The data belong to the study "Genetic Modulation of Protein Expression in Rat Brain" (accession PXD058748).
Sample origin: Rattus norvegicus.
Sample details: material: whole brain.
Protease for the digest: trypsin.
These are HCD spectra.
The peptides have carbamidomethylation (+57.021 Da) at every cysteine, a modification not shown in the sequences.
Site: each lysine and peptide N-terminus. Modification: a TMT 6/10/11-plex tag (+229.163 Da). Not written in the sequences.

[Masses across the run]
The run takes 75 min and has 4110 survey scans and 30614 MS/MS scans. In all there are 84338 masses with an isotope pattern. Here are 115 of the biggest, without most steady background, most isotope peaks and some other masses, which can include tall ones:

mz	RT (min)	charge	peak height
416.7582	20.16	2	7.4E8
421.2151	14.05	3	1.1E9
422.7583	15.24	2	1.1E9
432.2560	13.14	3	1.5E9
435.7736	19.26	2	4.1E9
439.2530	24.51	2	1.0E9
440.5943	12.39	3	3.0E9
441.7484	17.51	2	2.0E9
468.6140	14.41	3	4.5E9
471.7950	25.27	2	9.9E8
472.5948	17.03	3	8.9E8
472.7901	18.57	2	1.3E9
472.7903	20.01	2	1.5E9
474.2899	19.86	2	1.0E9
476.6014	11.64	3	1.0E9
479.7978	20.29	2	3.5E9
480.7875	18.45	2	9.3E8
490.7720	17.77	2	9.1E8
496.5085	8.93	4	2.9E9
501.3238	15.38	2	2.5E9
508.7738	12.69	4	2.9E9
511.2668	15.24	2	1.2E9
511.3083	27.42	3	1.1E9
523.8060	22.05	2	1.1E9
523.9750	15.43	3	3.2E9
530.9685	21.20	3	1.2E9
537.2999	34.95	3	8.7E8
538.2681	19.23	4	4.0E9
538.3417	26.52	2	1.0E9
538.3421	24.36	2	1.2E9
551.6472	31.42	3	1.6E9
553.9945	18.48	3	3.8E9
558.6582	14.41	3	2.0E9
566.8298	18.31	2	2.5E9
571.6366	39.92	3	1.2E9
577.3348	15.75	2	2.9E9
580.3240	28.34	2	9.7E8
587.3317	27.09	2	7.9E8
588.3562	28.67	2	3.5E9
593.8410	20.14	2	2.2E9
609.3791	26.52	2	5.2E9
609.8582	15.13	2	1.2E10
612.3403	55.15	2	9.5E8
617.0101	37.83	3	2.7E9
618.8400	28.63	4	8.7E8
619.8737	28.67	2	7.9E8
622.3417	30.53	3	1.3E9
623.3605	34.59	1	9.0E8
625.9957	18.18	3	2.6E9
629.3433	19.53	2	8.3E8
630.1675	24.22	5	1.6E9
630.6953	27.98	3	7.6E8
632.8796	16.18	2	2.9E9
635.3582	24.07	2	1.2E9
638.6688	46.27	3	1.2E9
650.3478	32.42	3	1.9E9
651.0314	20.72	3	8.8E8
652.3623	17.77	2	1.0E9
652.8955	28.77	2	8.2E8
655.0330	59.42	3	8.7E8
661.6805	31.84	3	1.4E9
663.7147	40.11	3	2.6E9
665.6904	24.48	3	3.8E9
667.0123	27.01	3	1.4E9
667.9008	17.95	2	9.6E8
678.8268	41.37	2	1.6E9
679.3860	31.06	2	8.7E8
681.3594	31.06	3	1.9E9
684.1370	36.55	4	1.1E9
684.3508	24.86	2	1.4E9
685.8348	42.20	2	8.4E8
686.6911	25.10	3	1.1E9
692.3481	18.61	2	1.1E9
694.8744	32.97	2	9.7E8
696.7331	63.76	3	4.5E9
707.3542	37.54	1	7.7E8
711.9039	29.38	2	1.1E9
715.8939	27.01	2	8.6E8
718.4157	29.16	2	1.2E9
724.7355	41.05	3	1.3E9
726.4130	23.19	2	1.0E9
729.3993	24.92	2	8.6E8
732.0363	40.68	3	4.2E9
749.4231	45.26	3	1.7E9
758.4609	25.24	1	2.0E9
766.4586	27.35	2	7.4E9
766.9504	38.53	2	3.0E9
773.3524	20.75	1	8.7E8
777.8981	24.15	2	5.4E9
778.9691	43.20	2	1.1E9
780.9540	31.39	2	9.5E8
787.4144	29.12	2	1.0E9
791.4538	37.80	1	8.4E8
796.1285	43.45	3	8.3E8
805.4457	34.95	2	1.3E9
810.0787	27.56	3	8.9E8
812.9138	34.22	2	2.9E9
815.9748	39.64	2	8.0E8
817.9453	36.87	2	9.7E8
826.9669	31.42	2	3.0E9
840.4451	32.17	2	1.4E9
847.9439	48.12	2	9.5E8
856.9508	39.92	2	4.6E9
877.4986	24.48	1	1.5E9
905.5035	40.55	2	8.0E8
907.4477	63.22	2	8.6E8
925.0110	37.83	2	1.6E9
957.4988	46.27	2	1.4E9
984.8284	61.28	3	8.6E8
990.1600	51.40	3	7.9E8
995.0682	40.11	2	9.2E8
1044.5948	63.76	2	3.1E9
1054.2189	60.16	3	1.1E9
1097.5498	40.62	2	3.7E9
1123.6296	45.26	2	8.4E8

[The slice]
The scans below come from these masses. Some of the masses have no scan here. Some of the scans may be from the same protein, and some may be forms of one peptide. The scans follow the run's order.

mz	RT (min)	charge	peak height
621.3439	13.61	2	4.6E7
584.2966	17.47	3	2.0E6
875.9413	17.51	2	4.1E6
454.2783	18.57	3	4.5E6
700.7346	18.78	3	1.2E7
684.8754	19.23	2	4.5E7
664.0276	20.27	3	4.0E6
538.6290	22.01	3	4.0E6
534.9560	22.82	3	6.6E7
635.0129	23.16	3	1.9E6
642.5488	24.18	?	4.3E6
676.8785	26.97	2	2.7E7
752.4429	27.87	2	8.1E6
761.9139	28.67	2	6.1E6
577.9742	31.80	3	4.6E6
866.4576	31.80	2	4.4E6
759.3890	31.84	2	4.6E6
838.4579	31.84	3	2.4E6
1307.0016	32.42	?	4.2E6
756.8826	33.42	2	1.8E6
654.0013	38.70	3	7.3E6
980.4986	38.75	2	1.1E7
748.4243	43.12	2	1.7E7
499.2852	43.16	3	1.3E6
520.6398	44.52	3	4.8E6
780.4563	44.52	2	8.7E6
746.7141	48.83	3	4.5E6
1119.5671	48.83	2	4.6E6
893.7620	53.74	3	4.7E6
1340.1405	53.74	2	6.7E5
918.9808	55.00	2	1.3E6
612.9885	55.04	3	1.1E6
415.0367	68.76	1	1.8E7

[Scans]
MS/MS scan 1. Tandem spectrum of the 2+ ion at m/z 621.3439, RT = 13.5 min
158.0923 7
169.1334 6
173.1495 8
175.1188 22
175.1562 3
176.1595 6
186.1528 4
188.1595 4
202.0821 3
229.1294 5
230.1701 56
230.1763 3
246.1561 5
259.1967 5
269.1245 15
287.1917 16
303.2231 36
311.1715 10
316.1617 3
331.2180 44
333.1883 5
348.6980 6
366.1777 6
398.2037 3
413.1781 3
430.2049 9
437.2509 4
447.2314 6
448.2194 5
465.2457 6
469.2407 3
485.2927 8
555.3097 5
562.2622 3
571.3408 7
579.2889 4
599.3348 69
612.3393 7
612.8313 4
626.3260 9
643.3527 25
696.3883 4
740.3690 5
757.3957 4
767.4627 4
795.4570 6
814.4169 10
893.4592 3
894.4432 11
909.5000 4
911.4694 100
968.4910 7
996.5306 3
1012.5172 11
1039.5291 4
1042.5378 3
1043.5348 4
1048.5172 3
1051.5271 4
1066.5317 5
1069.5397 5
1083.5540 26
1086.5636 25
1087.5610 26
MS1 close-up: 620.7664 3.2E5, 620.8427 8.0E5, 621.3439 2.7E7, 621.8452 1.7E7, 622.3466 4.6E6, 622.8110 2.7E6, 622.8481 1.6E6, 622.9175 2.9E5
Fragment assignments: 175.1188 [y1+ +R]; 246.1561 [y2+ +A]; 333.1883 [y3+ +S]; 447.2314 [y4+ +N]; 643.3527 [y6+ +PV]; 757.3957 [y7+ +N]; 814.4169 [y8+ +G]; 911.4694 [y9+ +P]; 331.2180 [b1+ +T]; 485.2927 [b3+ +PG]; 599.3348 [b4+ +N]; 696.3883 [b5+ +P]; 795.4570 [b6+ +V]; 909.5000 [b7+ +N]; 996.5306 [b8+ +S]; 158.0923 [y1-NH3+]; 229.1294 [y2-NH3+]; 316.1617 [y3-NH3+]; 430.2049 [y4-NH3+]; 626.3260 [y6-NH3+]; 740.3690 [y7-NH3+]; 893.4592 [y9-H2O+]; 894.4432 [y9-NH3+]; 303.2231 [a1+]; 571.3408 [a4+]; 767.4627 [a6+]; 612.3393 [precursor-H2O++]; 612.8313 [precursor-NH3++]; 202.0821 [internal NS]; 269.1245 [internal PGN]; 311.1715 [internal NPV]; 366.1777 [internal PGNP]; 398.2037 [internal PVNS]; 465.2457 [internal PGNPV]; 469.2407 [internal PVNSA]; 579.2889 [internal PGNPVN]; 230.1701 [cleaved tag]
Peptide: TPGNPVNSAR (confidence 99%)
Protein: Cytoplasmic linker associated protein 2 (Clasp2, A0A8I5ZKF9)

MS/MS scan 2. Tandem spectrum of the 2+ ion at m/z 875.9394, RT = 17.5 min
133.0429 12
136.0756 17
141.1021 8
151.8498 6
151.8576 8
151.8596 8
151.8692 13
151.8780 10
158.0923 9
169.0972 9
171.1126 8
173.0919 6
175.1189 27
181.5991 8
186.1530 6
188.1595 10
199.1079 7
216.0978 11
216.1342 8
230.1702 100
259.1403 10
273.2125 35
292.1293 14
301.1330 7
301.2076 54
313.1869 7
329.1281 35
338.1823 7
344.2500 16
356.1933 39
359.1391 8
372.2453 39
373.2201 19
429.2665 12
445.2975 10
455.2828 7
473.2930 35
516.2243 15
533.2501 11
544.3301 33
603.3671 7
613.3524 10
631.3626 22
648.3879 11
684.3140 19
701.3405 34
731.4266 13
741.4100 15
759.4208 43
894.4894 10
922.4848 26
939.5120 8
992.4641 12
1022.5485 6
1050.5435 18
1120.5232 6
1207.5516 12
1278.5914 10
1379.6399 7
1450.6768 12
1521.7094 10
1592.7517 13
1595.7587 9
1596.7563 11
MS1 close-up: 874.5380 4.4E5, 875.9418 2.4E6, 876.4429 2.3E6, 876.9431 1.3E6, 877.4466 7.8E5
Fragment assignments: 175.1189 [y1+ +R]; 373.2201 [y3+ +PT]; 533.2501 [y4+ +C]; 701.3405 [y6+ +PA]; 992.4641 [y8+ +YQ]; 1120.5232 [y9+ +Q]; 1207.5516 [y10+ +S]; 1278.5914 [y11+ +A]; 1379.6399 [y12+ +T]; 1450.6768 [y13+ +A]; 301.2076 [b1+ +A]; 372.2453 [b2+ +A]; 473.2930 [b3+ +T]; 544.3301 [b4+ +A]; 631.3626 [b5+ +S]; 759.4208 [b6+ +Q]; 922.4848 [b7+ +Y]; 1050.5435 [b8+ +Q]; 158.0923 [y1-NH3+]; 259.1403 [y2-NH3+]; 356.1933 [y3-NH3+]; 516.2243 [y4-NH3+]; 684.3140 [y6-NH3+]; 455.2828 [b3-H2O+]; 613.3524 [b5-H2O+]; 741.4100 [b6-H2O+]; 273.2125 [a1+]; 344.2500 [a2+]; 445.2975 [a3+]; 603.3671 [a5+]; 731.4266 [a6+]; 894.4894 [a7+]; 1022.5485 [a8+]; 141.1021 [internal PA-CO]; 169.0972 [internal PA]; 171.1126 [internal PT-CO]; 173.0919 [internal AT]; 199.1079 [internal PT]; 216.0978 [internal SQ]; 292.1293 [internal QY]; 329.1281 [internal PAC]; 359.1391 [internal CPT]; 133.0429 [Imm-C(cam)]; 136.0756 [Imm-Y]; 230.1702 [cleaved tag]
Peptide: AATASQYQPACPTR (confidence 99%)
Protein: Protein N-terminal glutamine amidohydrolase (Ntaq1, Q5BJV9)

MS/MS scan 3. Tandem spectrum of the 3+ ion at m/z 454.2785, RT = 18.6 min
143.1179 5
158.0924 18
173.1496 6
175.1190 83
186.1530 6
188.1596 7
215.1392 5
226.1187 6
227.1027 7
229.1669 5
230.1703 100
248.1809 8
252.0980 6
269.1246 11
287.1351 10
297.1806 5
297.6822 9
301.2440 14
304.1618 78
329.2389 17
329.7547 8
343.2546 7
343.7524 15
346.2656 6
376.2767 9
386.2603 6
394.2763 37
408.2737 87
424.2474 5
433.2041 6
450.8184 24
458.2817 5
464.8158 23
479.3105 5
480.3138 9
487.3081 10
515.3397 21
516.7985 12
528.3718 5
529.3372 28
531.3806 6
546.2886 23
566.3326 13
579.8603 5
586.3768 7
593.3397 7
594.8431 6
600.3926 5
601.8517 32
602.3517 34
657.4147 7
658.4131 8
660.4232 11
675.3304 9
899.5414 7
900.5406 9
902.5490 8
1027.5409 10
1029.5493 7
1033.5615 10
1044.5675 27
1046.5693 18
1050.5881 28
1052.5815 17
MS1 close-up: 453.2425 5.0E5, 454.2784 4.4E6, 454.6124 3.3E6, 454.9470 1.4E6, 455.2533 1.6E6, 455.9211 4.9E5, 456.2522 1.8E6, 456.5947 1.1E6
Fragment assignments: 175.1190 [y1+ +R]; 304.1618 [y2+ +E]; 433.2041 [y3+ +E]; 546.2886 [y4+ +L]; 675.3304 [y5+ +E]; 516.7985 [y6++ +K]; 329.2389 [b1+ +V]; 343.7524 [b2++ +K]; 408.2737 [b3++ +E]; 464.8158 [b4++ +L]; 529.3372 [b5++ +E]; 158.0924 [y1-NH3+]; 287.1351 [y2-NH3+]; 301.2440 [a1+]; 487.3081 [internal KE]; 600.3926 [internal KEL]; 230.1703 [cleaved tag]
Peptide: VKELEER (confidence 95%)
Protein: Shootin-1 (Shtn1, A0MZ67)

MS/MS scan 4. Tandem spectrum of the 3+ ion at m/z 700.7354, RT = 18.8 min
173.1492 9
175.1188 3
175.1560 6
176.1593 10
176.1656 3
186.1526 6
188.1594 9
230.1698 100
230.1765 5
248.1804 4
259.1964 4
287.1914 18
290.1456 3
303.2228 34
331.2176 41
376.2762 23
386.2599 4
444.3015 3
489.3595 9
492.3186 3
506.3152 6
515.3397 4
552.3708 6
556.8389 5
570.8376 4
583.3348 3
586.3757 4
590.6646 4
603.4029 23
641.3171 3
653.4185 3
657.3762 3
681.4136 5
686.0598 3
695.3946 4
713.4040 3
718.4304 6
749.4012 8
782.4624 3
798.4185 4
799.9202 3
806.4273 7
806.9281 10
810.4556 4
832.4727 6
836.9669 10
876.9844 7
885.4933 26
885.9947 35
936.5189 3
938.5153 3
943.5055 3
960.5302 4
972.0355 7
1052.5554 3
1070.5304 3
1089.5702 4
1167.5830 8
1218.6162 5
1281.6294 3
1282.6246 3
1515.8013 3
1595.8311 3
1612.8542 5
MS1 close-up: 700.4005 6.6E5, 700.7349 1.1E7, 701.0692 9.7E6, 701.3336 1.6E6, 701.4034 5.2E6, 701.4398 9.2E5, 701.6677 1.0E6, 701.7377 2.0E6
Fragment assignments: 376.2762 [y1+ +K]; 489.3595 [y2+ +L]; 603.4029 [y3+ +N]; 718.4304 [y4+ +D]; 832.4727 [y5+ +N]; 960.5302 [y6+ +Q]; 1089.5702 [y7+ +E]; 1218.6162 [y8+ +E]; 836.9669 [y10++ +PK]; 885.4933 [y11++ +P]; 590.6646 [y11+++]; 331.2176 [b1+ +T]; 506.3152 [b5++]; 570.8376 [b6++ +E]; 749.4012 [b9++ +QND]; 806.4273 [b10++ +N]; 586.3757 [y3-NH3+]; 943.5055 [y6-NH3+]; 876.9844 [y11-NH3++]; 303.2228 [a1+]; 552.3708 [internal PPK]; 681.4136 [internal PPKE]; 713.4040 [internal PKEE]; 810.4556 [internal PPKEE]; 938.5153 [internal PPKEEQ]; 230.1698 [cleaved tag]; 806.9281 [b10++ isotope]; 885.9947 [y11++ isotope]
Peptide: TPPKEEQNDNLK (confidence 99%)
Protein: Protein odr-4 homolog (Odr4, A0A8I6AVP7)

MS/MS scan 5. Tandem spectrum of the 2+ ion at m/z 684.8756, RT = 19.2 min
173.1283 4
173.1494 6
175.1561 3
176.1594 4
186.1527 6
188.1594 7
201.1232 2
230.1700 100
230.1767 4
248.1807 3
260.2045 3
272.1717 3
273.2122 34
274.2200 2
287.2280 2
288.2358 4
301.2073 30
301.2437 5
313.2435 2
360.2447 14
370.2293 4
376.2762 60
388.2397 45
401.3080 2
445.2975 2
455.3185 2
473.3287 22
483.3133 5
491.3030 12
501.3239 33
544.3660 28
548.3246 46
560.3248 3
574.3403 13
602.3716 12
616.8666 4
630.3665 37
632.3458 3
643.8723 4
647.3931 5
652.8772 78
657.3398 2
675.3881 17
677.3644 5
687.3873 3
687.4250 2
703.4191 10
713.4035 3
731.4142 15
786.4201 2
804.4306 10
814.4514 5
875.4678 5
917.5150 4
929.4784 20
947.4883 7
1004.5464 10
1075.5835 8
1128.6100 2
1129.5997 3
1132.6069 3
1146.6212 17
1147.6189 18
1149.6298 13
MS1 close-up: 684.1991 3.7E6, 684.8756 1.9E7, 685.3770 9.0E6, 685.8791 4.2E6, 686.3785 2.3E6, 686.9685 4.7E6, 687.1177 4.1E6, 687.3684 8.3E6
Fragment assignments: 376.2762 [y1+ +K]; 491.3030 [y2+ +D]; 301.2073 [b1+ +A]; 388.2397 [b2+ +S]; 501.3239 [b3+ +L]; 630.3665 [b4+ +E]; 731.4142 [b5+ +T]; 574.3403 [y3-CH4SO+]; 675.3881 [y4-CH4SO+]; 804.4306 [y5-CH4SO+]; 917.5150 [y6-CH4SO+]; 1004.5464 [y7-CH4SO+]; 370.2293 [b2-H2O+]; 483.3133 [b3-H2O+]; 713.4035 [b5-H2O+]; 814.4514 [b6-CH4SO+]; 929.4784 [b7-CH4SO+]; 273.2122 [a1+]; 360.2447 [a2+]; 473.3287 [a3+]; 602.3716 [a4+]; 703.4191 [a5+]; 652.8772 [precursor-CH4SO++]; 230.1700 [cleaved tag]
Peptide: ASLETM(ox)DK (confidence 99%)
Protein: Fatty-acid amide hydrolase 1 (Faah, P97612)

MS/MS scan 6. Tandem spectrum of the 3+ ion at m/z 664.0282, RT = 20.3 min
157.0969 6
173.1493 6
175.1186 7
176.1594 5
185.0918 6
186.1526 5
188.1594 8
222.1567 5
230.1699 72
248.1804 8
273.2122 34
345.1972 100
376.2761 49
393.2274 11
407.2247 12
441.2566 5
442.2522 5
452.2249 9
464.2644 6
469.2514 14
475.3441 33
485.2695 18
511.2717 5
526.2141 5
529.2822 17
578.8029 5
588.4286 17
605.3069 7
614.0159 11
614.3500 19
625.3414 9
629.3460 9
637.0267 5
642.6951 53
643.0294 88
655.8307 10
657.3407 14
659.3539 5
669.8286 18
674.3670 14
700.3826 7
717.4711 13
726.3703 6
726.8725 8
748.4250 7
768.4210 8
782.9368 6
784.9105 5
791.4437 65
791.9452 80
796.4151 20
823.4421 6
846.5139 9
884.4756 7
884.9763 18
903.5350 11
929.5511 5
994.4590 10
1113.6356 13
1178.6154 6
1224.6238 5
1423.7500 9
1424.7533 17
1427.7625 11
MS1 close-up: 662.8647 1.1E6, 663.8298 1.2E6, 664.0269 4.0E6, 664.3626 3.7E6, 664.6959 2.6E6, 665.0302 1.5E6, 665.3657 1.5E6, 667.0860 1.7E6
Fragment assignments: 376.2761 [y1+ +K]; 475.3441 [y2+ +V]; 588.4286 [y3+ +I]; 717.4711 [y4+ +E]; 846.5139 [y5+ +E]; 823.4421 [y12++]; 345.1972 [b1+ +D]; 442.2522 [b2+ +P]; 529.2822 [b3+ +S]; 657.3407 [b4+ +Q]; 407.2247 [b5++ +R]; 929.5511 [y6-CH4SO+]; 1113.6356 [y8-CH4SO+]; 791.4437 [y12-CH4SO++]; 511.2717 [b3-H2O+]; 796.4151 [b5-NH3+]; 629.3460 [a4+]; 642.6951 [precursor-CH4SO+++]; 469.2514 [internal PSQR]; 230.1699 [cleaved tag]; 643.0294 [precursor-CH4SO+++ isotope]; 791.9452 [y12-CH4SO++ isotope]
Peptide: DPSQRPSM(ox)EEIVK (confidence 99%)
Protein: Mitogen-activated protein kinase kinase kinase 7 (Map3k7, P0C8E4)

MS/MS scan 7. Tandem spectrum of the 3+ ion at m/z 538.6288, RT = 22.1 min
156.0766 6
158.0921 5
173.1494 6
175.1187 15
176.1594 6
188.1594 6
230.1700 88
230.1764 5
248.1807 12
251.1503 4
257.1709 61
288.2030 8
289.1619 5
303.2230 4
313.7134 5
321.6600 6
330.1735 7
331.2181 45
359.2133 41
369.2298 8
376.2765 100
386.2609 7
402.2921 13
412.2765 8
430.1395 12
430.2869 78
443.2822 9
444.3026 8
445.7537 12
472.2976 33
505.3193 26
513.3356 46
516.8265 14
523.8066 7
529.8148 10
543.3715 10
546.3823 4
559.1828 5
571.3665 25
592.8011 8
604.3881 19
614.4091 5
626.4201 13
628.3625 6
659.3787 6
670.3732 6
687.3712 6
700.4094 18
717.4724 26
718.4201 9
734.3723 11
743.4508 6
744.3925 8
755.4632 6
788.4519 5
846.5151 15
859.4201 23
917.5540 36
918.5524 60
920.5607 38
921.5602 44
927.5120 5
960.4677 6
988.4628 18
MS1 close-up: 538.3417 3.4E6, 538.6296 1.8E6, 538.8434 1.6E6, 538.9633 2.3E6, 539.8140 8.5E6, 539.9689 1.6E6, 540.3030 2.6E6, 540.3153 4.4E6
Fragment assignments: 376.2765 [y1+ +K]; 513.3356 [y2+ +H]; 257.1709 [y2++]; 626.4201 [y3+ +L]; 313.7134 [y3++]; 755.4632 [y4+ +E]; 386.2609 [b2+ +GV]; 859.4201 [b6+]; 988.4628 [b7+ +E]; 369.2298 [y4-H2O++]; 960.4677 [a7+]; 230.1700 [cleaved tag]
Peptide: GVDNM(ox)PELHK (confidence 98%)
Protein: PR domain zinc finger protein 2 (Prdm2, Q63755)

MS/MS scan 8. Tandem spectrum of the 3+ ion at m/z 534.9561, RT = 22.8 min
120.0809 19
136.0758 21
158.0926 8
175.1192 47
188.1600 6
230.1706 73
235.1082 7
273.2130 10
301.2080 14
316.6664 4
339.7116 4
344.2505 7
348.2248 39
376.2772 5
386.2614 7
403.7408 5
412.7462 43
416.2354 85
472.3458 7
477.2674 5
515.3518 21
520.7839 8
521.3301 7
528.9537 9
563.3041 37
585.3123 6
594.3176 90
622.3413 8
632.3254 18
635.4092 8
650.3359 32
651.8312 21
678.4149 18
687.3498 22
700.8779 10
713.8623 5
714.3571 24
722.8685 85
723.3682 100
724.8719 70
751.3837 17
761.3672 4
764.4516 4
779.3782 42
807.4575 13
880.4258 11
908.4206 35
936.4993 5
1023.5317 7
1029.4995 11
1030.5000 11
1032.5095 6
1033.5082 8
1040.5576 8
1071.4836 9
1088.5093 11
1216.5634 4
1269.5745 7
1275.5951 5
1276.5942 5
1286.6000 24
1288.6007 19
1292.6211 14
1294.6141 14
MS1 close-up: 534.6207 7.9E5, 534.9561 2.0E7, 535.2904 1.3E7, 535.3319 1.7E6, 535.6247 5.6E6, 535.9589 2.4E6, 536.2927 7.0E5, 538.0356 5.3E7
Fragment assignments: 175.1192 [y1+ +R]; 348.2248 [y3++ +YK]; 412.7462 [y4++ +E]; 477.2674 [y5++ +E]; 1040.5576 [y6+ +S]; 520.7839 [y6++]; 594.3176 [y7++ +F]; 651.8312 [y8++ +D]; 301.2080 [b1+ +A]; 416.2354 [b2+ +D]; 563.3041 [b3+ +F]; 650.3359 [b4+ +S]; 779.3782 [b5+ +E]; 908.4206 [b6+ +E]; 1071.4836 [b7+ +Y]; 158.0926 [y1-NH3+]; 515.3518 [y2-NH3+]; 678.4149 [y3-NH3+]; 339.7116 [y3-NH3++]; 807.4575 [y4-NH3+]; 403.7408 [y4-H2O++]; 936.4993 [y5-NH3+]; 1023.5317 [y6-NH3+]; 585.3123 [y7-H2O++]; 632.3254 [b4-H2O+]; 761.3672 [b5-H2O+]; 273.2130 [a1+]; 622.3413 [a4+]; 751.3837 [a5+]; 880.4258 [a6+]; 528.9537 [precursor-H2O+++]; 235.1082 [internal FS]; 521.3301 [internal YK]; 120.0809 [Imm-F]; 136.0758 [Imm-Y]; 230.1706 [cleaved tag]
Peptide: ADFSEEYKR (confidence 99%)
Protein: 2',3'-cyclic-nucleotide 3'-phosphodiesterase (Cnp, P13233)

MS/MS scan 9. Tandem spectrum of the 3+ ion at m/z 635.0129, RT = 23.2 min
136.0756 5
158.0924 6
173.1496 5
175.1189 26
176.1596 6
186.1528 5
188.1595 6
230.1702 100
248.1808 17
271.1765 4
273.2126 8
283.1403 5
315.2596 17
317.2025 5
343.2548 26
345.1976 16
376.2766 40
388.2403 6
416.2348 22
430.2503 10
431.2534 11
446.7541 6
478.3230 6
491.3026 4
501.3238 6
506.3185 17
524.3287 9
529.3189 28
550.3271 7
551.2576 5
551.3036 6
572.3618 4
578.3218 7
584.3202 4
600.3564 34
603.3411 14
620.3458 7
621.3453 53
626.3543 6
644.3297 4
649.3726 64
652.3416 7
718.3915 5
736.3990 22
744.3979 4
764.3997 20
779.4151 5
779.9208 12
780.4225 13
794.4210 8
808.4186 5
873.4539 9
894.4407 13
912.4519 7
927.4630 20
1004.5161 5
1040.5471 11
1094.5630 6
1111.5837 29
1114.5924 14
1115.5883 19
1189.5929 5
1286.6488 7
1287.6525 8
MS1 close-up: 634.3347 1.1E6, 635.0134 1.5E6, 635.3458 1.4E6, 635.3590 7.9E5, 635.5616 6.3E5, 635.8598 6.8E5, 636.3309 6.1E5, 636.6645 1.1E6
Fragment assignments: 175.1189 [y1+ +R]; 736.3990 [y6+]; 446.7541 [y7++ +R]; 652.3416 [y11++]; 744.3979 [y13++ +LA]; 779.9208 [y14++ +A]; 345.1976 [b1+ +D]; 416.2348 [b2+ +A]; 529.3189 [b3+ +L]; 600.3564 [b4+ +A]; 584.3202 [b9++]; 808.4186 [b13++]; 158.0924 [y1-NH3+]; 271.1765 [y2-NH3+]; 718.3915 [y6-H2O+]; 1004.5161 [y8-NH3+]; 1189.5929 [y10-NH3+]; 1286.6488 [y11-NH3+]; 317.2025 [a1+]; 388.2403 [a2+]; 501.3238 [a3+]; 572.3618 [a4+]; 283.1403 [internal PGQ]; 136.0756 [Imm-Y]; 230.1702 [cleaved tag]; 780.4225 [y14++ isotope]; 1287.6525 [y11-NH3+ isotope]
Peptide: DALAPGQERPYSTIR (confidence 99%)
Protein: Proline-, glutamic acid- and leucine-rich protein 1 (Pelp1, Q56B11)

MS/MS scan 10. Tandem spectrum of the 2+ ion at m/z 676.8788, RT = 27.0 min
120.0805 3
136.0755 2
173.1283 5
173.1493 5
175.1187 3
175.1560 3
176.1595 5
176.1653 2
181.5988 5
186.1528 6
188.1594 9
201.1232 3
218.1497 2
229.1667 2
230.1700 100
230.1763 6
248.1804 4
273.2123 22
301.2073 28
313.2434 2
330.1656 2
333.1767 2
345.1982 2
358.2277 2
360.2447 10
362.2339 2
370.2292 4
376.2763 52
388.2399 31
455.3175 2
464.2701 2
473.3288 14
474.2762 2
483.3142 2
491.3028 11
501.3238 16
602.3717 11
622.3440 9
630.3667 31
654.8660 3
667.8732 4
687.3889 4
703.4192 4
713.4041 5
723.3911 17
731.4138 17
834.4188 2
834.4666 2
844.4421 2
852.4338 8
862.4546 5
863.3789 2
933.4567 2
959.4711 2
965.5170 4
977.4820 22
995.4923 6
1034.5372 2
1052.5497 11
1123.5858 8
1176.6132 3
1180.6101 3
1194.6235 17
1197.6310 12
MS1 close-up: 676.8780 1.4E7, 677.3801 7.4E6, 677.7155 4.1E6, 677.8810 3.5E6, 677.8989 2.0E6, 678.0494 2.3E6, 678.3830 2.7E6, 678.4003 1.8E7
Compared with scan 5, the neutral mass is about 15.99 Da lighter. Shared peaks include that scan's b1+, b2+, b3+, b4+, b5+, y1+ and y2+.
Fragment assignments: 376.2763 [y1+ +K]; 491.3028 [y2+ +D]; 622.3440 [y3+ +M]; 723.3911 [y4+ +T]; 852.4338 [y5+ +E]; 965.5170 [y6+ +L]; 1052.5497 [y7+ +S]; 301.2073 [b1+ +A]; 388.2399 [b2+ +S]; 501.3238 [b3+ +L]; 630.3667 [b4+ +E]; 731.4138 [b5+ +T]; 862.4546 [b6+ +M]; 977.4820 [b7+ +D]; 474.2762 [y2-NH3+]; 834.4188 [y5-H2O+]; 1034.5372 [y7-H2O+]; 370.2292 [b2-H2O+]; 483.3142 [b3-H2O+]; 713.4041 [b5-H2O+]; 844.4421 [b6-H2O+]; 959.4711 [b7-H2O+]; 273.2123 [a1+]; 360.2447 [a2+]; 473.3288 [a3+]; 602.3717 [a4+]; 703.4192 [a5+]; 667.8732 [precursor-H2O++]; 173.1283 [internal SL-CO]; 201.1232 [internal SL]; 330.1656 [internal SLE]; 230.1700 [cleaved tag]
Peptide: ASLETMDK (confidence 99%)
Protein: Fatty-acid amide hydrolase 1 (Faah, P97612)

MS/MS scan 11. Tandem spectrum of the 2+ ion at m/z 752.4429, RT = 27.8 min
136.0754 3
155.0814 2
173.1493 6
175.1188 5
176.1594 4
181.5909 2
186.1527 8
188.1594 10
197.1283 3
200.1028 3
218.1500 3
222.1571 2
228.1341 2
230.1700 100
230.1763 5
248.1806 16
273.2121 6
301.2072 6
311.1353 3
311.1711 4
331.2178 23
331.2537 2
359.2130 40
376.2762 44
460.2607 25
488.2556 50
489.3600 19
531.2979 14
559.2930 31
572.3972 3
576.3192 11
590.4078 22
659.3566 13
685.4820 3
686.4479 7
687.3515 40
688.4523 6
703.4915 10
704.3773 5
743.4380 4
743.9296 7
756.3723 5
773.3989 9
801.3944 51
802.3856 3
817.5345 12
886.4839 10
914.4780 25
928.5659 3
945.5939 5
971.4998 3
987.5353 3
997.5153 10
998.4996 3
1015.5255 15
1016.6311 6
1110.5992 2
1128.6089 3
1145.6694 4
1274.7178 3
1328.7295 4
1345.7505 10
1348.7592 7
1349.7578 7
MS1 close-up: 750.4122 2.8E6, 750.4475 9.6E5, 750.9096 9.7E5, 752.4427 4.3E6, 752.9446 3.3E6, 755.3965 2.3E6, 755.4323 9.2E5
Fragment assignments: 376.2762 [y1+ +K]; 489.3600 [y2+ +L]; 590.4078 [y3+ +T]; 703.4915 [y4+ +L]; 817.5345 [y5+ +N]; 945.5939 [y6+ +Q]; 1016.6311 [y7+ +A]; 1145.6694 [y8+ +E]; 359.2130 [b1+ +E]; 488.2556 [b2+ +E]; 559.2930 [b3+ +A]; 687.3515 [b4+ +Q]; 801.3944 [b5+ +N]; 914.4780 [b6+ +L]; 1015.5255 [b7+ +T]; 1128.6089 [b8+ +L]; 572.3972 [y3-H2O+]; 685.4820 [y4-H2O+]; 928.5659 [y6-NH3+]; 997.5153 [b7-H2O+]; 998.4996 [b7-NH3+]; 1110.5992 [b8-H2O+]; 331.2178 [a1+]; 460.2607 [a2+]; 531.2979 [a3+]; 659.3566 [a4+]; 773.3989 [a5+]; 886.4839 [a6+]; 987.5353 [a7+]; 743.4380 [precursor-H2O++]; 743.9296 [precursor-NH3++]; 200.1028 [internal AQ]; 228.1341 [internal NL]; 230.1700 [cleaved tag]
Peptide: EEAQNLTLK (confidence 99%)
Protein: Cytoplasmic linker associated protein 2 (Clasp2, A0A8I5ZKF9)

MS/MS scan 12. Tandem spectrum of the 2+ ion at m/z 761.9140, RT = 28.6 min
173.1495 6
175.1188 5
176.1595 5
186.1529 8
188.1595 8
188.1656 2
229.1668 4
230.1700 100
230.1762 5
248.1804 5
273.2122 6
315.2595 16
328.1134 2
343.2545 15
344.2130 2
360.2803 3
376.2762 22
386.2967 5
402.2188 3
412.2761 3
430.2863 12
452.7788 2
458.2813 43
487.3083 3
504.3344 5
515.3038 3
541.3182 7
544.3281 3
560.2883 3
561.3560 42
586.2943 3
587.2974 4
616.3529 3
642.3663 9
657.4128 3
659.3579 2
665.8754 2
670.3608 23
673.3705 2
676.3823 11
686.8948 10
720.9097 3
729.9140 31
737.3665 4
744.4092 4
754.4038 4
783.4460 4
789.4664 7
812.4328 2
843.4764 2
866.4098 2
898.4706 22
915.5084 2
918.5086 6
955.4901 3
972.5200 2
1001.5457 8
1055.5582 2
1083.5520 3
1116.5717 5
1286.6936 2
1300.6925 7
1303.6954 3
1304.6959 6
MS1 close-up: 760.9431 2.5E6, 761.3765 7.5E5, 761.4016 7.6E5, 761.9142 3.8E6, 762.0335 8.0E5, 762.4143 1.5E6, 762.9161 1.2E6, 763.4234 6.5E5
Fragment assignments: 376.2762 [y1+ +K]; 504.3344 [y2+ +Q]; 561.3560 [y3+ +G]; 676.3823 [y4+ +D]; 789.4664 [y5+ +I]; 918.5086 [y6+ +E]; 343.2545 [b1+ +L]; 458.2813 [b2+ +D]; 487.3083 [y2-NH3+]; 544.3281 [y3-NH3+]; 659.3579 [y4-NH3+]; 1001.5457 [y7-CH4SO+]; 1116.5717 [y8-CH4SO+]; 541.3182 [b3-CH4SO+]; 670.3608 [b4-CH4SO+]; 783.4460 [b5-CH4SO+]; 898.4706 [b6-CH4SO+]; 955.4901 [b7-CH4SO+]; 1083.5520 [b8-CH4SO+]; 315.2595 [a1+]; 430.2863 [a2+]; 729.9140 [precursor-CH4SO++]; 230.1700 [cleaved tag]
Peptide: LDM(ox)EIDGQK (confidence 99%)
Protein: SWI/SNF-related matrix-associated actin-dependent regulator of chromatin subfamily B member 1 (Smarcb1, A0ABK0KYM1)

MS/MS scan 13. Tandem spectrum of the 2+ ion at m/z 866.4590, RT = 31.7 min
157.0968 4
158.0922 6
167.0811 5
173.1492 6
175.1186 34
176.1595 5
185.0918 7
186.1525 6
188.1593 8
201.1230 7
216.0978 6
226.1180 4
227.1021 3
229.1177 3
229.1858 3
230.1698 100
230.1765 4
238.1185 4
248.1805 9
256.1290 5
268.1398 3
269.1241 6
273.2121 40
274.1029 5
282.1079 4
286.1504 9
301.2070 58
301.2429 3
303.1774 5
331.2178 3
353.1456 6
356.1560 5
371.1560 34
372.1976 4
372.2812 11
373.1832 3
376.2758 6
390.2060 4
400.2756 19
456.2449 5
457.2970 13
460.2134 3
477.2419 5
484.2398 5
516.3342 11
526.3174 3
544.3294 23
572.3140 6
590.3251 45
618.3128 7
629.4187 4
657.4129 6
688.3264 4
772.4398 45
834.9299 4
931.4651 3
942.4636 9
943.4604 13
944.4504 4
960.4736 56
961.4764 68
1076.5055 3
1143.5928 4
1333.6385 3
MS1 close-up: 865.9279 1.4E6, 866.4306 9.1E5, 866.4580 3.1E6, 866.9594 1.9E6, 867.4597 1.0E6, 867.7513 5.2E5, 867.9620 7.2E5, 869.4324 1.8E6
Fragment assignments: 175.1186 [y1+ +R]; 303.1774 [y2+ +Q]; 390.2060 [y3+ +S]; 477.2419 [y4+ +S]; 590.3251 [y5+ +L]; 960.4736 [y9+]; 301.2070 [b1+ +A]; 400.2756 [b2+ +V]; 457.2970 [b3+ +G]; 544.3294 [b4+ +S]; 657.4129 [b5+ +L]; 772.4398 [b6+ +D]; 158.0922 [y1-NH3+]; 286.1504 [y2-NH3+]; 372.1976 [y3-H2O+]; 373.1832 [y3-NH3+]; 460.2134 [y4-NH3+]; 572.3140 [y5-H2O+]; 688.3264 [y6-NH3+]; 942.4636 [y9-H2O+]; 526.3174 [b4-H2O+]; 273.2121 [a1+]; 372.2812 [a2+]; 516.3342 [a4+]; 629.4187 [a5+]; 157.0968 [internal VG]; 167.0811 [internal PS-H2O]; 185.0918 [internal PS]; 201.1230 [internal SL]; 216.0978 [internal SQ]; 229.1177 [internal LD]; 238.1185 [internal PSA-H2O]; 256.1290 [internal PSA]; 274.1029 [internal SAD]; 371.1560 [internal DPSA]; 484.2398 [internal PSADL]; 230.1698 [cleaved tag]; 961.4764 [y9+ isotope]
Peptide: AVGSLDPSADLSSQR (confidence 99%)
Protein: protein-tyrosine-phosphatase (Ptprt, A0ABK0M3K7)

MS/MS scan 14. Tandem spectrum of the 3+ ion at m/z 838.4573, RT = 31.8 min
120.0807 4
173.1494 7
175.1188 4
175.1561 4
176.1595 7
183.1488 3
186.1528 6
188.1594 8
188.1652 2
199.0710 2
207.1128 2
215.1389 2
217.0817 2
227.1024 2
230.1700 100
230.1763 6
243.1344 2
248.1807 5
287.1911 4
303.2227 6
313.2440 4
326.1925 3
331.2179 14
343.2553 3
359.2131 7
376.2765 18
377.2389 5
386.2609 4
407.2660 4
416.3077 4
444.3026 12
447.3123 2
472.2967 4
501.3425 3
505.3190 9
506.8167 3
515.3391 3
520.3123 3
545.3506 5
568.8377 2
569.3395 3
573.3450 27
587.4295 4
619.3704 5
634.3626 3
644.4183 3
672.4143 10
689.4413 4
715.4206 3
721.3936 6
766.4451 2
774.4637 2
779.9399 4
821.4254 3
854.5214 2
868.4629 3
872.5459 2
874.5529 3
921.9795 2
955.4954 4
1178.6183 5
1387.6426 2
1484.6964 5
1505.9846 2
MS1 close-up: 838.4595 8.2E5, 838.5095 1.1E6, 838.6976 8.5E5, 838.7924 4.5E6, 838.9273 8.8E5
Fragment assignments: 376.2765 [y1+ +K]; 505.3190 [y2+ +E]; 634.3626 [y3+ +E]; 721.3936 [y4+ +S]; 868.4629 [y5+ +F]; 955.4954 [y6+ +S]; 1387.6426 [y10+]; 1484.6964 [y11+ +P]; 331.2179 [b1+ +T]; 444.3026 [b2+ +L]; 573.3450 [b3+ +E]; 672.4143 [b4+ +V]; 515.3391 [b5++ +K]; 715.4206 [b9++]; 779.9399 [b10++ +E]; 303.2227 [a1+]; 416.3077 [a2+]; 545.3506 [a3+]; 644.4183 [a4+]; 120.0807 [Imm-F]; 230.1700 [cleaved tag]
Peptide: TLEVKPSSEESFSEEK (confidence 99%)
Protein: Family with sequence similarity 135, member A (Fam135a, A0A8I5ZQV8)

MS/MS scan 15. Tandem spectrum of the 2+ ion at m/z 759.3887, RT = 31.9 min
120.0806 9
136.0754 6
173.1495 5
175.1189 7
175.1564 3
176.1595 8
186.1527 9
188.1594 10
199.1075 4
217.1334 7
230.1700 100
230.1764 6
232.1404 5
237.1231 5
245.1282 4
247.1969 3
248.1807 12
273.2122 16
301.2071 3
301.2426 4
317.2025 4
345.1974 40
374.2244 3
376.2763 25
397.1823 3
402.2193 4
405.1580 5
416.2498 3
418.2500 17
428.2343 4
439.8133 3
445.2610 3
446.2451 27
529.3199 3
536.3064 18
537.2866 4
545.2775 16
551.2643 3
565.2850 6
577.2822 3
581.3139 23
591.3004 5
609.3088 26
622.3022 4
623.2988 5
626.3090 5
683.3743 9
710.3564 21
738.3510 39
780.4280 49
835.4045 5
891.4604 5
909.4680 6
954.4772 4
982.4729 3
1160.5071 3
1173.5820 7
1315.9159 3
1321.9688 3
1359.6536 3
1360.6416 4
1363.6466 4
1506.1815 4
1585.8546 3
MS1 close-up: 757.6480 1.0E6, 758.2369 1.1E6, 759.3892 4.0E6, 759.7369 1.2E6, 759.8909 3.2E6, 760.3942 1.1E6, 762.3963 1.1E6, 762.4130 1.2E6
Fragment assignments: 376.2763 [y1+ +K]; 536.3064 [y2+ +C]; 683.3743 [y3+ +F]; 780.4280 [y4+ +P]; 909.4680 [y5+ +E]; 1173.5820 [y7+ +TY]; 345.1974 [b1+ +D]; 446.2451 [b2+ +T]; 609.3088 [b3+ +Y]; 738.3510 [b4+ +E]; 835.4045 [b5+ +P]; 982.4729 [b6+ +F]; 891.4604 [y5-H2O+]; 428.2343 [b2-H2O+]; 591.3004 [b3-H2O+]; 317.2025 [a1+]; 418.2500 [a2+]; 581.3139 [a3+]; 710.3564 [a4+]; 954.4772 [a6+]; 217.1334 [internal PF-CO]; 245.1282 [internal PF]; 405.1580 [internal PFC]; 120.0806 [Imm-F]; 136.0754 [Imm-Y]; 230.1700 [cleaved tag]
Peptide: DTYEPFCK (confidence 99%)
Protein: BTB/POZ domain-containing adapter for CUL3-mediated RhoA degradation protein 3 (Kctd10, Q7TPL3)

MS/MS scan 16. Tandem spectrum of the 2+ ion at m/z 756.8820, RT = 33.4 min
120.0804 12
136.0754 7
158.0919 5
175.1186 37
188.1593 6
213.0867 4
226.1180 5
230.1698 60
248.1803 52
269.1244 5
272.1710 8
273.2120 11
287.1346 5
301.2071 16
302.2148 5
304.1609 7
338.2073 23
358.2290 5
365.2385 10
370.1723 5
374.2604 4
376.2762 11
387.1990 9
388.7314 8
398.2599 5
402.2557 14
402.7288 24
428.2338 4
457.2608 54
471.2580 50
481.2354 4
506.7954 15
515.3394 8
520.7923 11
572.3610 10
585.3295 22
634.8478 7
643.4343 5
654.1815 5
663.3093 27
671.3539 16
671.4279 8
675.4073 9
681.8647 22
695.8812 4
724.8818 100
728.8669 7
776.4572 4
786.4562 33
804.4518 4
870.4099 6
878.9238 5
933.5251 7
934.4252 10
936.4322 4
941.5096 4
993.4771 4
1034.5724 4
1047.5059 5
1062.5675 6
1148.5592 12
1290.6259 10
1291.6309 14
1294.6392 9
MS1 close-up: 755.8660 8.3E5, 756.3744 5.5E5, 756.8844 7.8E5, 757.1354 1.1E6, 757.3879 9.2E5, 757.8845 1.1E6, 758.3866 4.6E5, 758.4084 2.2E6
Fragment assignments: 175.1186 [y1+ +R]; 304.1609 [y2+ +E]; 301.2071 [b1+ +A]; 402.2557 [b2+ +T]; 515.3394 [b3+ +I]; 572.3610 [b4+ +G]; 671.4279 [b5+ +V]; 786.4562 [b6+ +D]; 933.5251 [b7+ +F]; 1062.5675 [b8+ +E]; 158.0919 [y1-NH3+]; 287.1346 [y2-NH3+]; 387.1990 [y3-CH4SO+]; 663.3093 [y5-CH4SO+]; 934.4252 [y8-CH4SO+]; 1047.5059 [y9-CH4SO+]; 1148.5592 [y10-CH4SO+]; 273.2120 [a1+]; 374.2604 [a2+]; 643.4343 [a5+]; 1034.5724 [a8+]; 724.8818 [precursor-CH4SO++]; 120.0804 [Imm-F]; 230.1698 [cleaved tag]
Peptide: ATIGVDFEM(ox)ER (confidence 99%)
Protein: Ras-related protein Rab-34 (Rab34, Q5U1Y1)

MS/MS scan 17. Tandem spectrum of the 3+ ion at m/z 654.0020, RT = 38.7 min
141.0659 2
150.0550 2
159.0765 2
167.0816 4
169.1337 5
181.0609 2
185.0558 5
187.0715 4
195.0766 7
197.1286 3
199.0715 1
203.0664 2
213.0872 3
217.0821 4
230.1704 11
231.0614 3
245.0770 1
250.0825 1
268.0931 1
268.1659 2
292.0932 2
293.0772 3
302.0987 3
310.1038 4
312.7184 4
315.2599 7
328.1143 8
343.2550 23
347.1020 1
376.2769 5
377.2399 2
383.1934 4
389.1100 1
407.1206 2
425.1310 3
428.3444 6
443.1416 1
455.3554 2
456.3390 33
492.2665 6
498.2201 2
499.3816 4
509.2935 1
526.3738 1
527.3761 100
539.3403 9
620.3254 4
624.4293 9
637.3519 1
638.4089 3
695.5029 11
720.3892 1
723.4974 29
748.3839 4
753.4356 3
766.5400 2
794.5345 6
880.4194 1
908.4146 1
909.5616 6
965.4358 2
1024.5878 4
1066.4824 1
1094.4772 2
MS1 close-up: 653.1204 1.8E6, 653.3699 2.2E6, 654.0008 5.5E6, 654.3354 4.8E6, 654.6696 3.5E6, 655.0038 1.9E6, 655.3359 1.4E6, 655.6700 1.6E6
Fragment assignments: 376.2769 [y1+ +K]; 539.3403 [y2+ +Y]; 638.4089 [y3+ +V]; 753.4356 [y4+ +D]; 377.2399 [b1+ +F]; 492.2665 [b2+ +D]; 620.3254 [b3+ +Q]; 748.3839 [b4+ +Q]; 908.4146 [b5+ +C]; 965.4358 [b6+ +G]; 1094.4772 [b7+ +E]; 720.3892 [a4+]; 880.4194 [a5+]; 1066.4824 [a7+]; 230.1704 [cleaved tag]
Peptide: FDQQCGELDVYK (confidence 90%)
Protein: Guanylate cyclase soluble subunit alpha-1 (Gucy1a1, P19686)

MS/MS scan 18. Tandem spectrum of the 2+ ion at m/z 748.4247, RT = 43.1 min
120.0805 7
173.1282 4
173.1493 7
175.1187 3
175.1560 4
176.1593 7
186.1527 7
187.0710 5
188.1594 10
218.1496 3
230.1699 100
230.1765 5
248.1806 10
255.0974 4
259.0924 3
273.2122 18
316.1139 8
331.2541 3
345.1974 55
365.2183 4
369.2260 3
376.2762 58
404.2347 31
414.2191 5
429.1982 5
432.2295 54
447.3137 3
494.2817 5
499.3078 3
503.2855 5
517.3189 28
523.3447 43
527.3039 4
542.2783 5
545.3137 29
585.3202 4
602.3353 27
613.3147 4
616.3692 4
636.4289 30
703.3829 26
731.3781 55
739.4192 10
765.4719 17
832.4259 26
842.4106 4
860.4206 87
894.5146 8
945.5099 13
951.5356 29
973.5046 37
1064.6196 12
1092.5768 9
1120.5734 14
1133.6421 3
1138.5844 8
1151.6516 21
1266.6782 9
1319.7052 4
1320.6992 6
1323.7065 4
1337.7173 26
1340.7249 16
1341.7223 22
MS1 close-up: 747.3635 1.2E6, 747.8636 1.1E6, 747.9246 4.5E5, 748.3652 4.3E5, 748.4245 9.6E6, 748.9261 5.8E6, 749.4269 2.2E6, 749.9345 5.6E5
Fragment assignments: 376.2762 [y1+ +K]; 523.3447 [y2+ +F]; 636.4289 [y3+ +L]; 765.4719 [y4+ +E]; 894.5146 [y5+ +E]; 951.5356 [y6+ +G]; 1064.6196 [y7+ +L]; 1151.6516 [y8+ +S]; 345.1974 [b1+ +D]; 432.2295 [b2+ +S]; 545.3137 [b3+ +L]; 602.3353 [b4+ +G]; 731.3781 [b5+ +E]; 860.4206 [b6+ +E]; 973.5046 [b7+ +L]; 1120.5734 [b8+ +F]; 1133.6421 [y8-H2O+]; 414.2191 [b2-H2O+]; 527.3039 [b3-H2O+]; 842.4106 [b6-H2O+]; 404.2347 [a2+]; 517.3189 [a3+]; 703.3829 [a5+]; 832.4259 [a6+]; 945.5099 [a7+]; 1092.5768 [a8+]; 739.4192 [precursor-H2O++]; 187.0710 [internal GE]; 259.0924 [internal EE]; 316.1139 [internal GEE]; 429.1982 [internal LGEE]; 120.0805 [Imm-F]; 230.1699 [cleaved tag]
Peptide: DSLGEELFK (confidence 99%)
Protein: Guanylate cyclase soluble subunit alpha-1 (Gucy1a1, P19686)

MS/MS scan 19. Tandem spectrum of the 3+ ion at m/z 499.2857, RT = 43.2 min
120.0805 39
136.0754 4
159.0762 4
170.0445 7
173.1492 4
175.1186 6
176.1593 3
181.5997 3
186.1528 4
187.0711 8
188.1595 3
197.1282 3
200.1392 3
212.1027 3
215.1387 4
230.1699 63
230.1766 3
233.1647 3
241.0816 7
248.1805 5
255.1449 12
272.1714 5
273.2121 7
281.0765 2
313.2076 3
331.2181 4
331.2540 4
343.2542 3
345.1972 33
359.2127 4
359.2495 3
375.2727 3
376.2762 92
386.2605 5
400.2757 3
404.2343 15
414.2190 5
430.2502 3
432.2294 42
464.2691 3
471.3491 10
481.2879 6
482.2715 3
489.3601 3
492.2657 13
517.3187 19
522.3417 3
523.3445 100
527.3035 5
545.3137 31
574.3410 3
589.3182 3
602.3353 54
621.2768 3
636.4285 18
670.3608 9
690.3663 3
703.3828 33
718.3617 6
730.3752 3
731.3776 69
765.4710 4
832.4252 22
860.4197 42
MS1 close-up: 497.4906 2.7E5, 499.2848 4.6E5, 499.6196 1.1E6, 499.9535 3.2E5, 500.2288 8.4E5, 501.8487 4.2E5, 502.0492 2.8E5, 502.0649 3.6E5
The same neutral mass as scan 18, in a different charge state and at about the same time. Recurring here: scan 18's b3+, b4+, b5+, b6+, y1+, y2+, y3+ and y4+.
Fragment assignments: 376.2762 [y1+ +K]; 523.3445 [y2+ +F]; 636.4285 [y3+ +L]; 765.4710 [y4+ +E]; 345.1972 [b1+ +D]; 432.2294 [b2+ +S]; 545.3137 [b3+ +L]; 602.3353 [b4+ +G]; 731.3776 [b5+ +E]; 860.4197 [b6+ +E]; 359.2495 [y1-NH3+]; 414.2190 [b2-H2O+]; 527.3035 [b3-H2O+]; 404.2343 [a2+]; 517.3187 [a3+]; 574.3410 [a4+]; 703.3828 [a5+]; 832.4252 [a6+]; 159.0762 [internal GE-CO]; 187.0711 [internal GE]; 120.0805 [Imm-F]; 230.1699 [cleaved tag]
Peptide: DSLGEELFK (confidence 99%)
Protein: Guanylate cyclase soluble subunit alpha-1 (Gucy1a1, P19686)

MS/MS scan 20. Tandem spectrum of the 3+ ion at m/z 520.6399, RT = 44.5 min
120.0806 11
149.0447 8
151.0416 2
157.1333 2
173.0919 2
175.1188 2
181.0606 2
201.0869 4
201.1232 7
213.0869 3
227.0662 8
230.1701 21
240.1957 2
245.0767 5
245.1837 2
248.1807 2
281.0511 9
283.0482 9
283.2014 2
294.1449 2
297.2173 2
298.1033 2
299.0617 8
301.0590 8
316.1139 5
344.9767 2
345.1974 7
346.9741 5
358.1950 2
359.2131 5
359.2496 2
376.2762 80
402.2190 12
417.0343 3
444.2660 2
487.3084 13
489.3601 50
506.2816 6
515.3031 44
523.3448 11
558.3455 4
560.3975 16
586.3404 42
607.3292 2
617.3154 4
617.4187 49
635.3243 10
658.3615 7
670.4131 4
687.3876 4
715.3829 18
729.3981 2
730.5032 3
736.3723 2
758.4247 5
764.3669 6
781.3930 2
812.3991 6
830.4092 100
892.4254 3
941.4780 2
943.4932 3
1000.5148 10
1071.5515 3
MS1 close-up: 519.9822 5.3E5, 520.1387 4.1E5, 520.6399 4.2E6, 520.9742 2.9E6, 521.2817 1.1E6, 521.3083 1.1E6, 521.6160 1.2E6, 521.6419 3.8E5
Fragment assignments: 376.2762 [y1+ +K]; 489.3601 [y2+ +L]; 245.1837 [y2++]; 560.3975 [y3+ +A]; 617.4187 [y4+ +G]; 730.5032 [y5+ +L]; 345.1974 [b1+ +D]; 402.2190 [b2+ +G]; 515.3031 [b3+ +L]; 586.3404 [b4+ +A]; 715.3829 [b5+ +E]; 830.4092 [b6+ +D]; 943.4932 [b7+ +L]; 1000.5148 [b8+ +G]; 1071.5515 [b9+ +A]; 359.2496 [y1-NH3+]; 812.3991 [b6-H2O+]; 487.3084 [a3+]; 558.3455 [a4+]; 687.3876 [a5+]; 173.0919 [internal AE-CO]; 201.0869 [internal AE]; 227.0662 [internal ED-H2O]; 245.0767 [internal ED]; 298.1033 [internal AED-H2O]; 316.1139 [internal AED]; 230.1701 [cleaved tag]
Peptide: DGLAEDLGALK (confidence 99%)
Protein: Peripherin (Prph, P21807)

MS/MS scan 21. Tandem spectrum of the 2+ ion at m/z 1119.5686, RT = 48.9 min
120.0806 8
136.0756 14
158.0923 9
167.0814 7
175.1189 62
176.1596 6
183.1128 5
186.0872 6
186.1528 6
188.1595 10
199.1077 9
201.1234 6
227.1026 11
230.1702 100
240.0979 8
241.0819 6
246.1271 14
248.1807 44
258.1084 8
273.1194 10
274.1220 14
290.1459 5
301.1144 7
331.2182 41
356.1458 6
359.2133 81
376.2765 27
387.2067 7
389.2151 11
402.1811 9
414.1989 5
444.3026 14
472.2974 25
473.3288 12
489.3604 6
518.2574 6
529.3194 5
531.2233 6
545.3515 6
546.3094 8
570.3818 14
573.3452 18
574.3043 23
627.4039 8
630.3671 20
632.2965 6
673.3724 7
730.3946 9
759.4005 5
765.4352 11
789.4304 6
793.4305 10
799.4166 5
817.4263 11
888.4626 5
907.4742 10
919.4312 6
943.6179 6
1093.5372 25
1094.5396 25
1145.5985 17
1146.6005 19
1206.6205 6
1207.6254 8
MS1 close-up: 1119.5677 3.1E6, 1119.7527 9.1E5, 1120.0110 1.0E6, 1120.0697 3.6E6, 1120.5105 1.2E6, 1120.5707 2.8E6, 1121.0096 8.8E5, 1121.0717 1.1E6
Fragment assignments: 175.1189 [y1+ +R]; 290.1459 [y2+ +D]; 389.2151 [y3+ +V]; 518.2574 [y4+ +E]; 759.4005 [y6+ +LQ]; 919.4312 [y7+ +C]; 1145.5985 [y9+ +LI]; 359.2133 [b1+ +E]; 472.2974 [b2+ +L]; 573.3452 [b3+ +T]; 630.3671 [b4+ +G]; 793.4305 [b5+ +Y]; 907.4742 [b6+ +N]; 1093.5372 [b8+ +AD]; 1206.6205 [b9+ +L]; 158.0923 [y1-NH3+]; 273.1194 [y2-NH3+]; 331.2182 [a1+]; 444.3026 [a2+]; 545.3515 [a3+]; 765.4352 [a5+]; 186.0872 [internal NA]; 240.0979 [internal QE-H2O]; 246.1271 [internal IC-CO]; 258.1084 [internal QE]; 274.1220 [internal IC]; 301.1144 [internal NAD]; 387.2067 [internal LIC]; 402.1811 [internal CLQ]; 414.1989 [internal NADL]; 531.2233 [internal CLQE]; 136.0756 [Imm-Y]; 230.1702 [cleaved tag]; 1094.5396 [b8+ isotope]; 1146.6005 [y9+ isotope]; 1207.6254 [b9+ isotope]
Peptide: ELTGYNADLICLQEVDR (confidence 99%)
Protein: 2',5'-phosphodiesterase 12 (Pde12, Q6AXQ5)

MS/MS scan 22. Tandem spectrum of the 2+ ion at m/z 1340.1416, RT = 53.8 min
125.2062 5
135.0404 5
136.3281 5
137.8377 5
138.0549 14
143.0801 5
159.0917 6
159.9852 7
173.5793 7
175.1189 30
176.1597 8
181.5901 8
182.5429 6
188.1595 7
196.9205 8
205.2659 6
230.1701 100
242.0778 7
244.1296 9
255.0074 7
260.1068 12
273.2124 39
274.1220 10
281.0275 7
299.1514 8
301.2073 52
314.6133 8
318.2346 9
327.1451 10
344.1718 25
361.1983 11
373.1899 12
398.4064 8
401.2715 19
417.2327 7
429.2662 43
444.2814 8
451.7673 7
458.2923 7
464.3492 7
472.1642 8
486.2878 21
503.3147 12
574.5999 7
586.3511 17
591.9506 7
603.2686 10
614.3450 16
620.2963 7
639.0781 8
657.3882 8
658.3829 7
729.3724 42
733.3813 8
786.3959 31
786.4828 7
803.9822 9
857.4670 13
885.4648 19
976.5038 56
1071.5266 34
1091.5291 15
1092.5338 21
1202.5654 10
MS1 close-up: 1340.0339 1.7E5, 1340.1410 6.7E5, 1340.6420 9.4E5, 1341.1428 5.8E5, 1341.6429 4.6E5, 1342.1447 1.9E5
Fragment assignments: 175.1189 [y1+ +R]; 361.1983 [y2+ +W]; 620.2963 [y4+ +CV]; 733.3813 [y5+ +L]; 976.5038 [y8+ +SGV]; 1091.5291 [y9+ +D]; 301.2073 [b1+ +A]; 429.2662 [b2+ +Q]; 486.2878 [b3+ +G]; 614.3450 [b4+ +Q]; 729.3724 [b5+ +D]; 786.3959 [b6+ +G]; 885.4648 [b7+ +V]; 1071.5266 [b9+ +AD]; 1202.5654 [b10+ +M]; 344.1718 [y2-NH3+]; 603.2686 [y4-NH3+]; 273.2124 [a1+]; 401.2715 [a2+]; 458.2923 [a3+]; 586.3511 [a4+]; 857.4670 [a7+]; 244.1296 [internal SGV]; 260.1068 [internal CV]; 274.1220 [internal LC]; 373.1899 [internal VLC]; 159.0917 [Imm-W]; 230.1701 [cleaved tag]
Peptide: AQGQDGVADMVTADDSGVLCVWR (confidence 99%)
Protein: WD repeat domain 54 (Wdr54, D3ZX63)

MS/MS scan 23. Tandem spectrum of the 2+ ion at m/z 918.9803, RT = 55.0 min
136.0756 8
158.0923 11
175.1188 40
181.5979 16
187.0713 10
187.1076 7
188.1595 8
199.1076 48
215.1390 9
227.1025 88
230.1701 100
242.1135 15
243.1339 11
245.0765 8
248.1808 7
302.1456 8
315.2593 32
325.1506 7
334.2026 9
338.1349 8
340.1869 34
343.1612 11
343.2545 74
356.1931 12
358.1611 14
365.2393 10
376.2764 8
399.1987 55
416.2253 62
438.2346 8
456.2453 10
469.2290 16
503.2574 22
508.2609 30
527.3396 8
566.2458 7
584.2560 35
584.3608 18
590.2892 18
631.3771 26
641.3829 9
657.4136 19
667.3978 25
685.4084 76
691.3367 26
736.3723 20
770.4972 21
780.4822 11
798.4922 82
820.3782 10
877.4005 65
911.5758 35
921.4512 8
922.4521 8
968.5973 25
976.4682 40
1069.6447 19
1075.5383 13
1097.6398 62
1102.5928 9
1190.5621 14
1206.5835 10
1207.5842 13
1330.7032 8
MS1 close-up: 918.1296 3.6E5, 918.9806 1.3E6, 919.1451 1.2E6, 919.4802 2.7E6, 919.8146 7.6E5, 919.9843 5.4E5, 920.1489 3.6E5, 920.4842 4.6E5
Fragment assignments: 175.1188 [y1+ +R]; 631.3771 [y5+]; 508.2609 [b2+ +YD]; 736.3723 [b4+ +LD]; 921.4512 [b6+ +QG]; 1206.5835 [b9+ +LGD]; 158.0923 [y1-NH3+]; 365.2393 [a1+]; 136.0756 [Imm-Y]; 230.1701 [cleaved tag]; 922.4521 [b6+ isotope]; 1207.5842 [b9+ isotope]
Peptide: YDLDQGLGDLLTER (confidence 90%)
Protein: E3 ubiquitin protein ligase (Rnf20, D3ZYQ9)
Further peaks fit a co-eluting peptide: LPSGTLIGEPELEDVVGETSSPGSR [z=3] - 416.2253 [y4+]; 503.2574 [y5+]; 527.3396 [b3+]; 584.3608 [b4+]; 590.2892 [y6+]; 685.4084 [b5+]; 691.3367 [y7+]; 798.4922 [b6+]; 820.3782 [y8+]; 877.4005 [y9+]; 911.5758 [b7+]; 968.5973 [b8+]; 976.4682 [y10+]; 1075.5383 [y11+]; 1097.6398 [b9+]; 1190.5621 [y12+]

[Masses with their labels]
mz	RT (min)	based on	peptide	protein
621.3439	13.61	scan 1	TPGNPVNSAR	Clasp2
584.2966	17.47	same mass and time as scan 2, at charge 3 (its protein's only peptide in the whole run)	AATASQYQPACPTR	Ntaq1 (rests on one peptide)
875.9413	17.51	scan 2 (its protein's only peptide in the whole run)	AATASQYQPACPTR	Ntaq1 (rests on one peptide)
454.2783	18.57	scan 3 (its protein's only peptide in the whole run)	VKELEER	Shtn1 (rests on one peptide)
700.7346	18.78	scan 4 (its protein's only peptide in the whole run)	TPPKEEQNDNLK	Odr4 (rests on one peptide)
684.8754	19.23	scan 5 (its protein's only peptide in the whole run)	ASLETM(ox)DK	Faah (rests on one peptide)
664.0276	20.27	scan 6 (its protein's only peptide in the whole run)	DPSQRPSM(ox)EEIVK	Map3k7 (rests on one peptide)
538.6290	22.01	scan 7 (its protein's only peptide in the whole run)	GVDNM(ox)PELHK	Prdm2 (rests on one peptide)
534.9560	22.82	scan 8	ADFSEEYKR	Cnp
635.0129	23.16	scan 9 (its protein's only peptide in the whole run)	DALAPGQERPYSTIR	Pelp1 (rests on one peptide)
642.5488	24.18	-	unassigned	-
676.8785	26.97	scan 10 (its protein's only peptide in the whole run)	ASLETMDK	Faah (rests on one peptide)
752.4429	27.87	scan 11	EEAQNLTLK	Clasp2
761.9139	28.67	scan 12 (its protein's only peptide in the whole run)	LDM(ox)EIDGQK	Smarcb1 (rests on one peptide)
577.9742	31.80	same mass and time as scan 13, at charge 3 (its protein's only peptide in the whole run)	AVGSLDPSADLSSQR	Ptprt (rests on one peptide)
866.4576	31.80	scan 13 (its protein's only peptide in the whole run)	AVGSLDPSADLSSQR	Ptprt (rests on one peptide)
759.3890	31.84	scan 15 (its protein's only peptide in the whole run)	DTYEPFCK	Kctd10 (rests on one peptide)
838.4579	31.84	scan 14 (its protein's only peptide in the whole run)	TLEVKPSSEESFSEEK	Fam135a (rests on one peptide)
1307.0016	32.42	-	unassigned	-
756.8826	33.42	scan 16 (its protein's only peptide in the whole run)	ATIGVDFEM(ox)ER	Rab34 (rests on one peptide)
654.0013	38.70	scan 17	FDQQCGELDVYK	Gucy1a1
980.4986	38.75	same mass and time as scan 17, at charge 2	FDQQCGELDVYK	Gucy1a1
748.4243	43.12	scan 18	DSLGEELFK	Gucy1a1
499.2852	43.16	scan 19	DSLGEELFK	Gucy1a1
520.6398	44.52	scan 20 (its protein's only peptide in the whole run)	DGLAEDLGALK	Prph (rests on one peptide)
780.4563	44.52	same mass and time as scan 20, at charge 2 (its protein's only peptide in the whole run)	DGLAEDLGALK	Prph (rests on one peptide)
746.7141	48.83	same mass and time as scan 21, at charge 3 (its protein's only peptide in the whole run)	ELTGYNADLICLQEVDR	Pde12 (rests on one peptide)
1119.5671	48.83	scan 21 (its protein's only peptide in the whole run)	ELTGYNADLICLQEVDR	Pde12 (rests on one peptide)
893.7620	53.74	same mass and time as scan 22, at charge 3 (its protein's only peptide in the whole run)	AQGQDGVADMVTADDSGVLCVWR	Wdr54 (rests on one peptide)
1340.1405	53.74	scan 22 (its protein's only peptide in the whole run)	AQGQDGVADMVTADDSGVLCVWR	Wdr54 (rests on one peptide)
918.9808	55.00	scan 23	YDLDQGLGDLLTER	Rnf20
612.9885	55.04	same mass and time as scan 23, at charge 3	YDLDQGLGDLLTER	Rnf20
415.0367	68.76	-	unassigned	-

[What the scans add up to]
- Scans 1 and 11: 2 peptides of Cytoplasmic linker associated protein 2 (Clasp2, A0A8I5ZKF9). These scans cover residues 109-117 and 267-276 of its 1534 residues.
- Scans 17, 18 and 19: 2 peptides of Guanylate cyclase soluble subunit alpha-1 (Gucy1a1, P19686). These scans cover residues 133-141 and 512-523 of its 690 residues.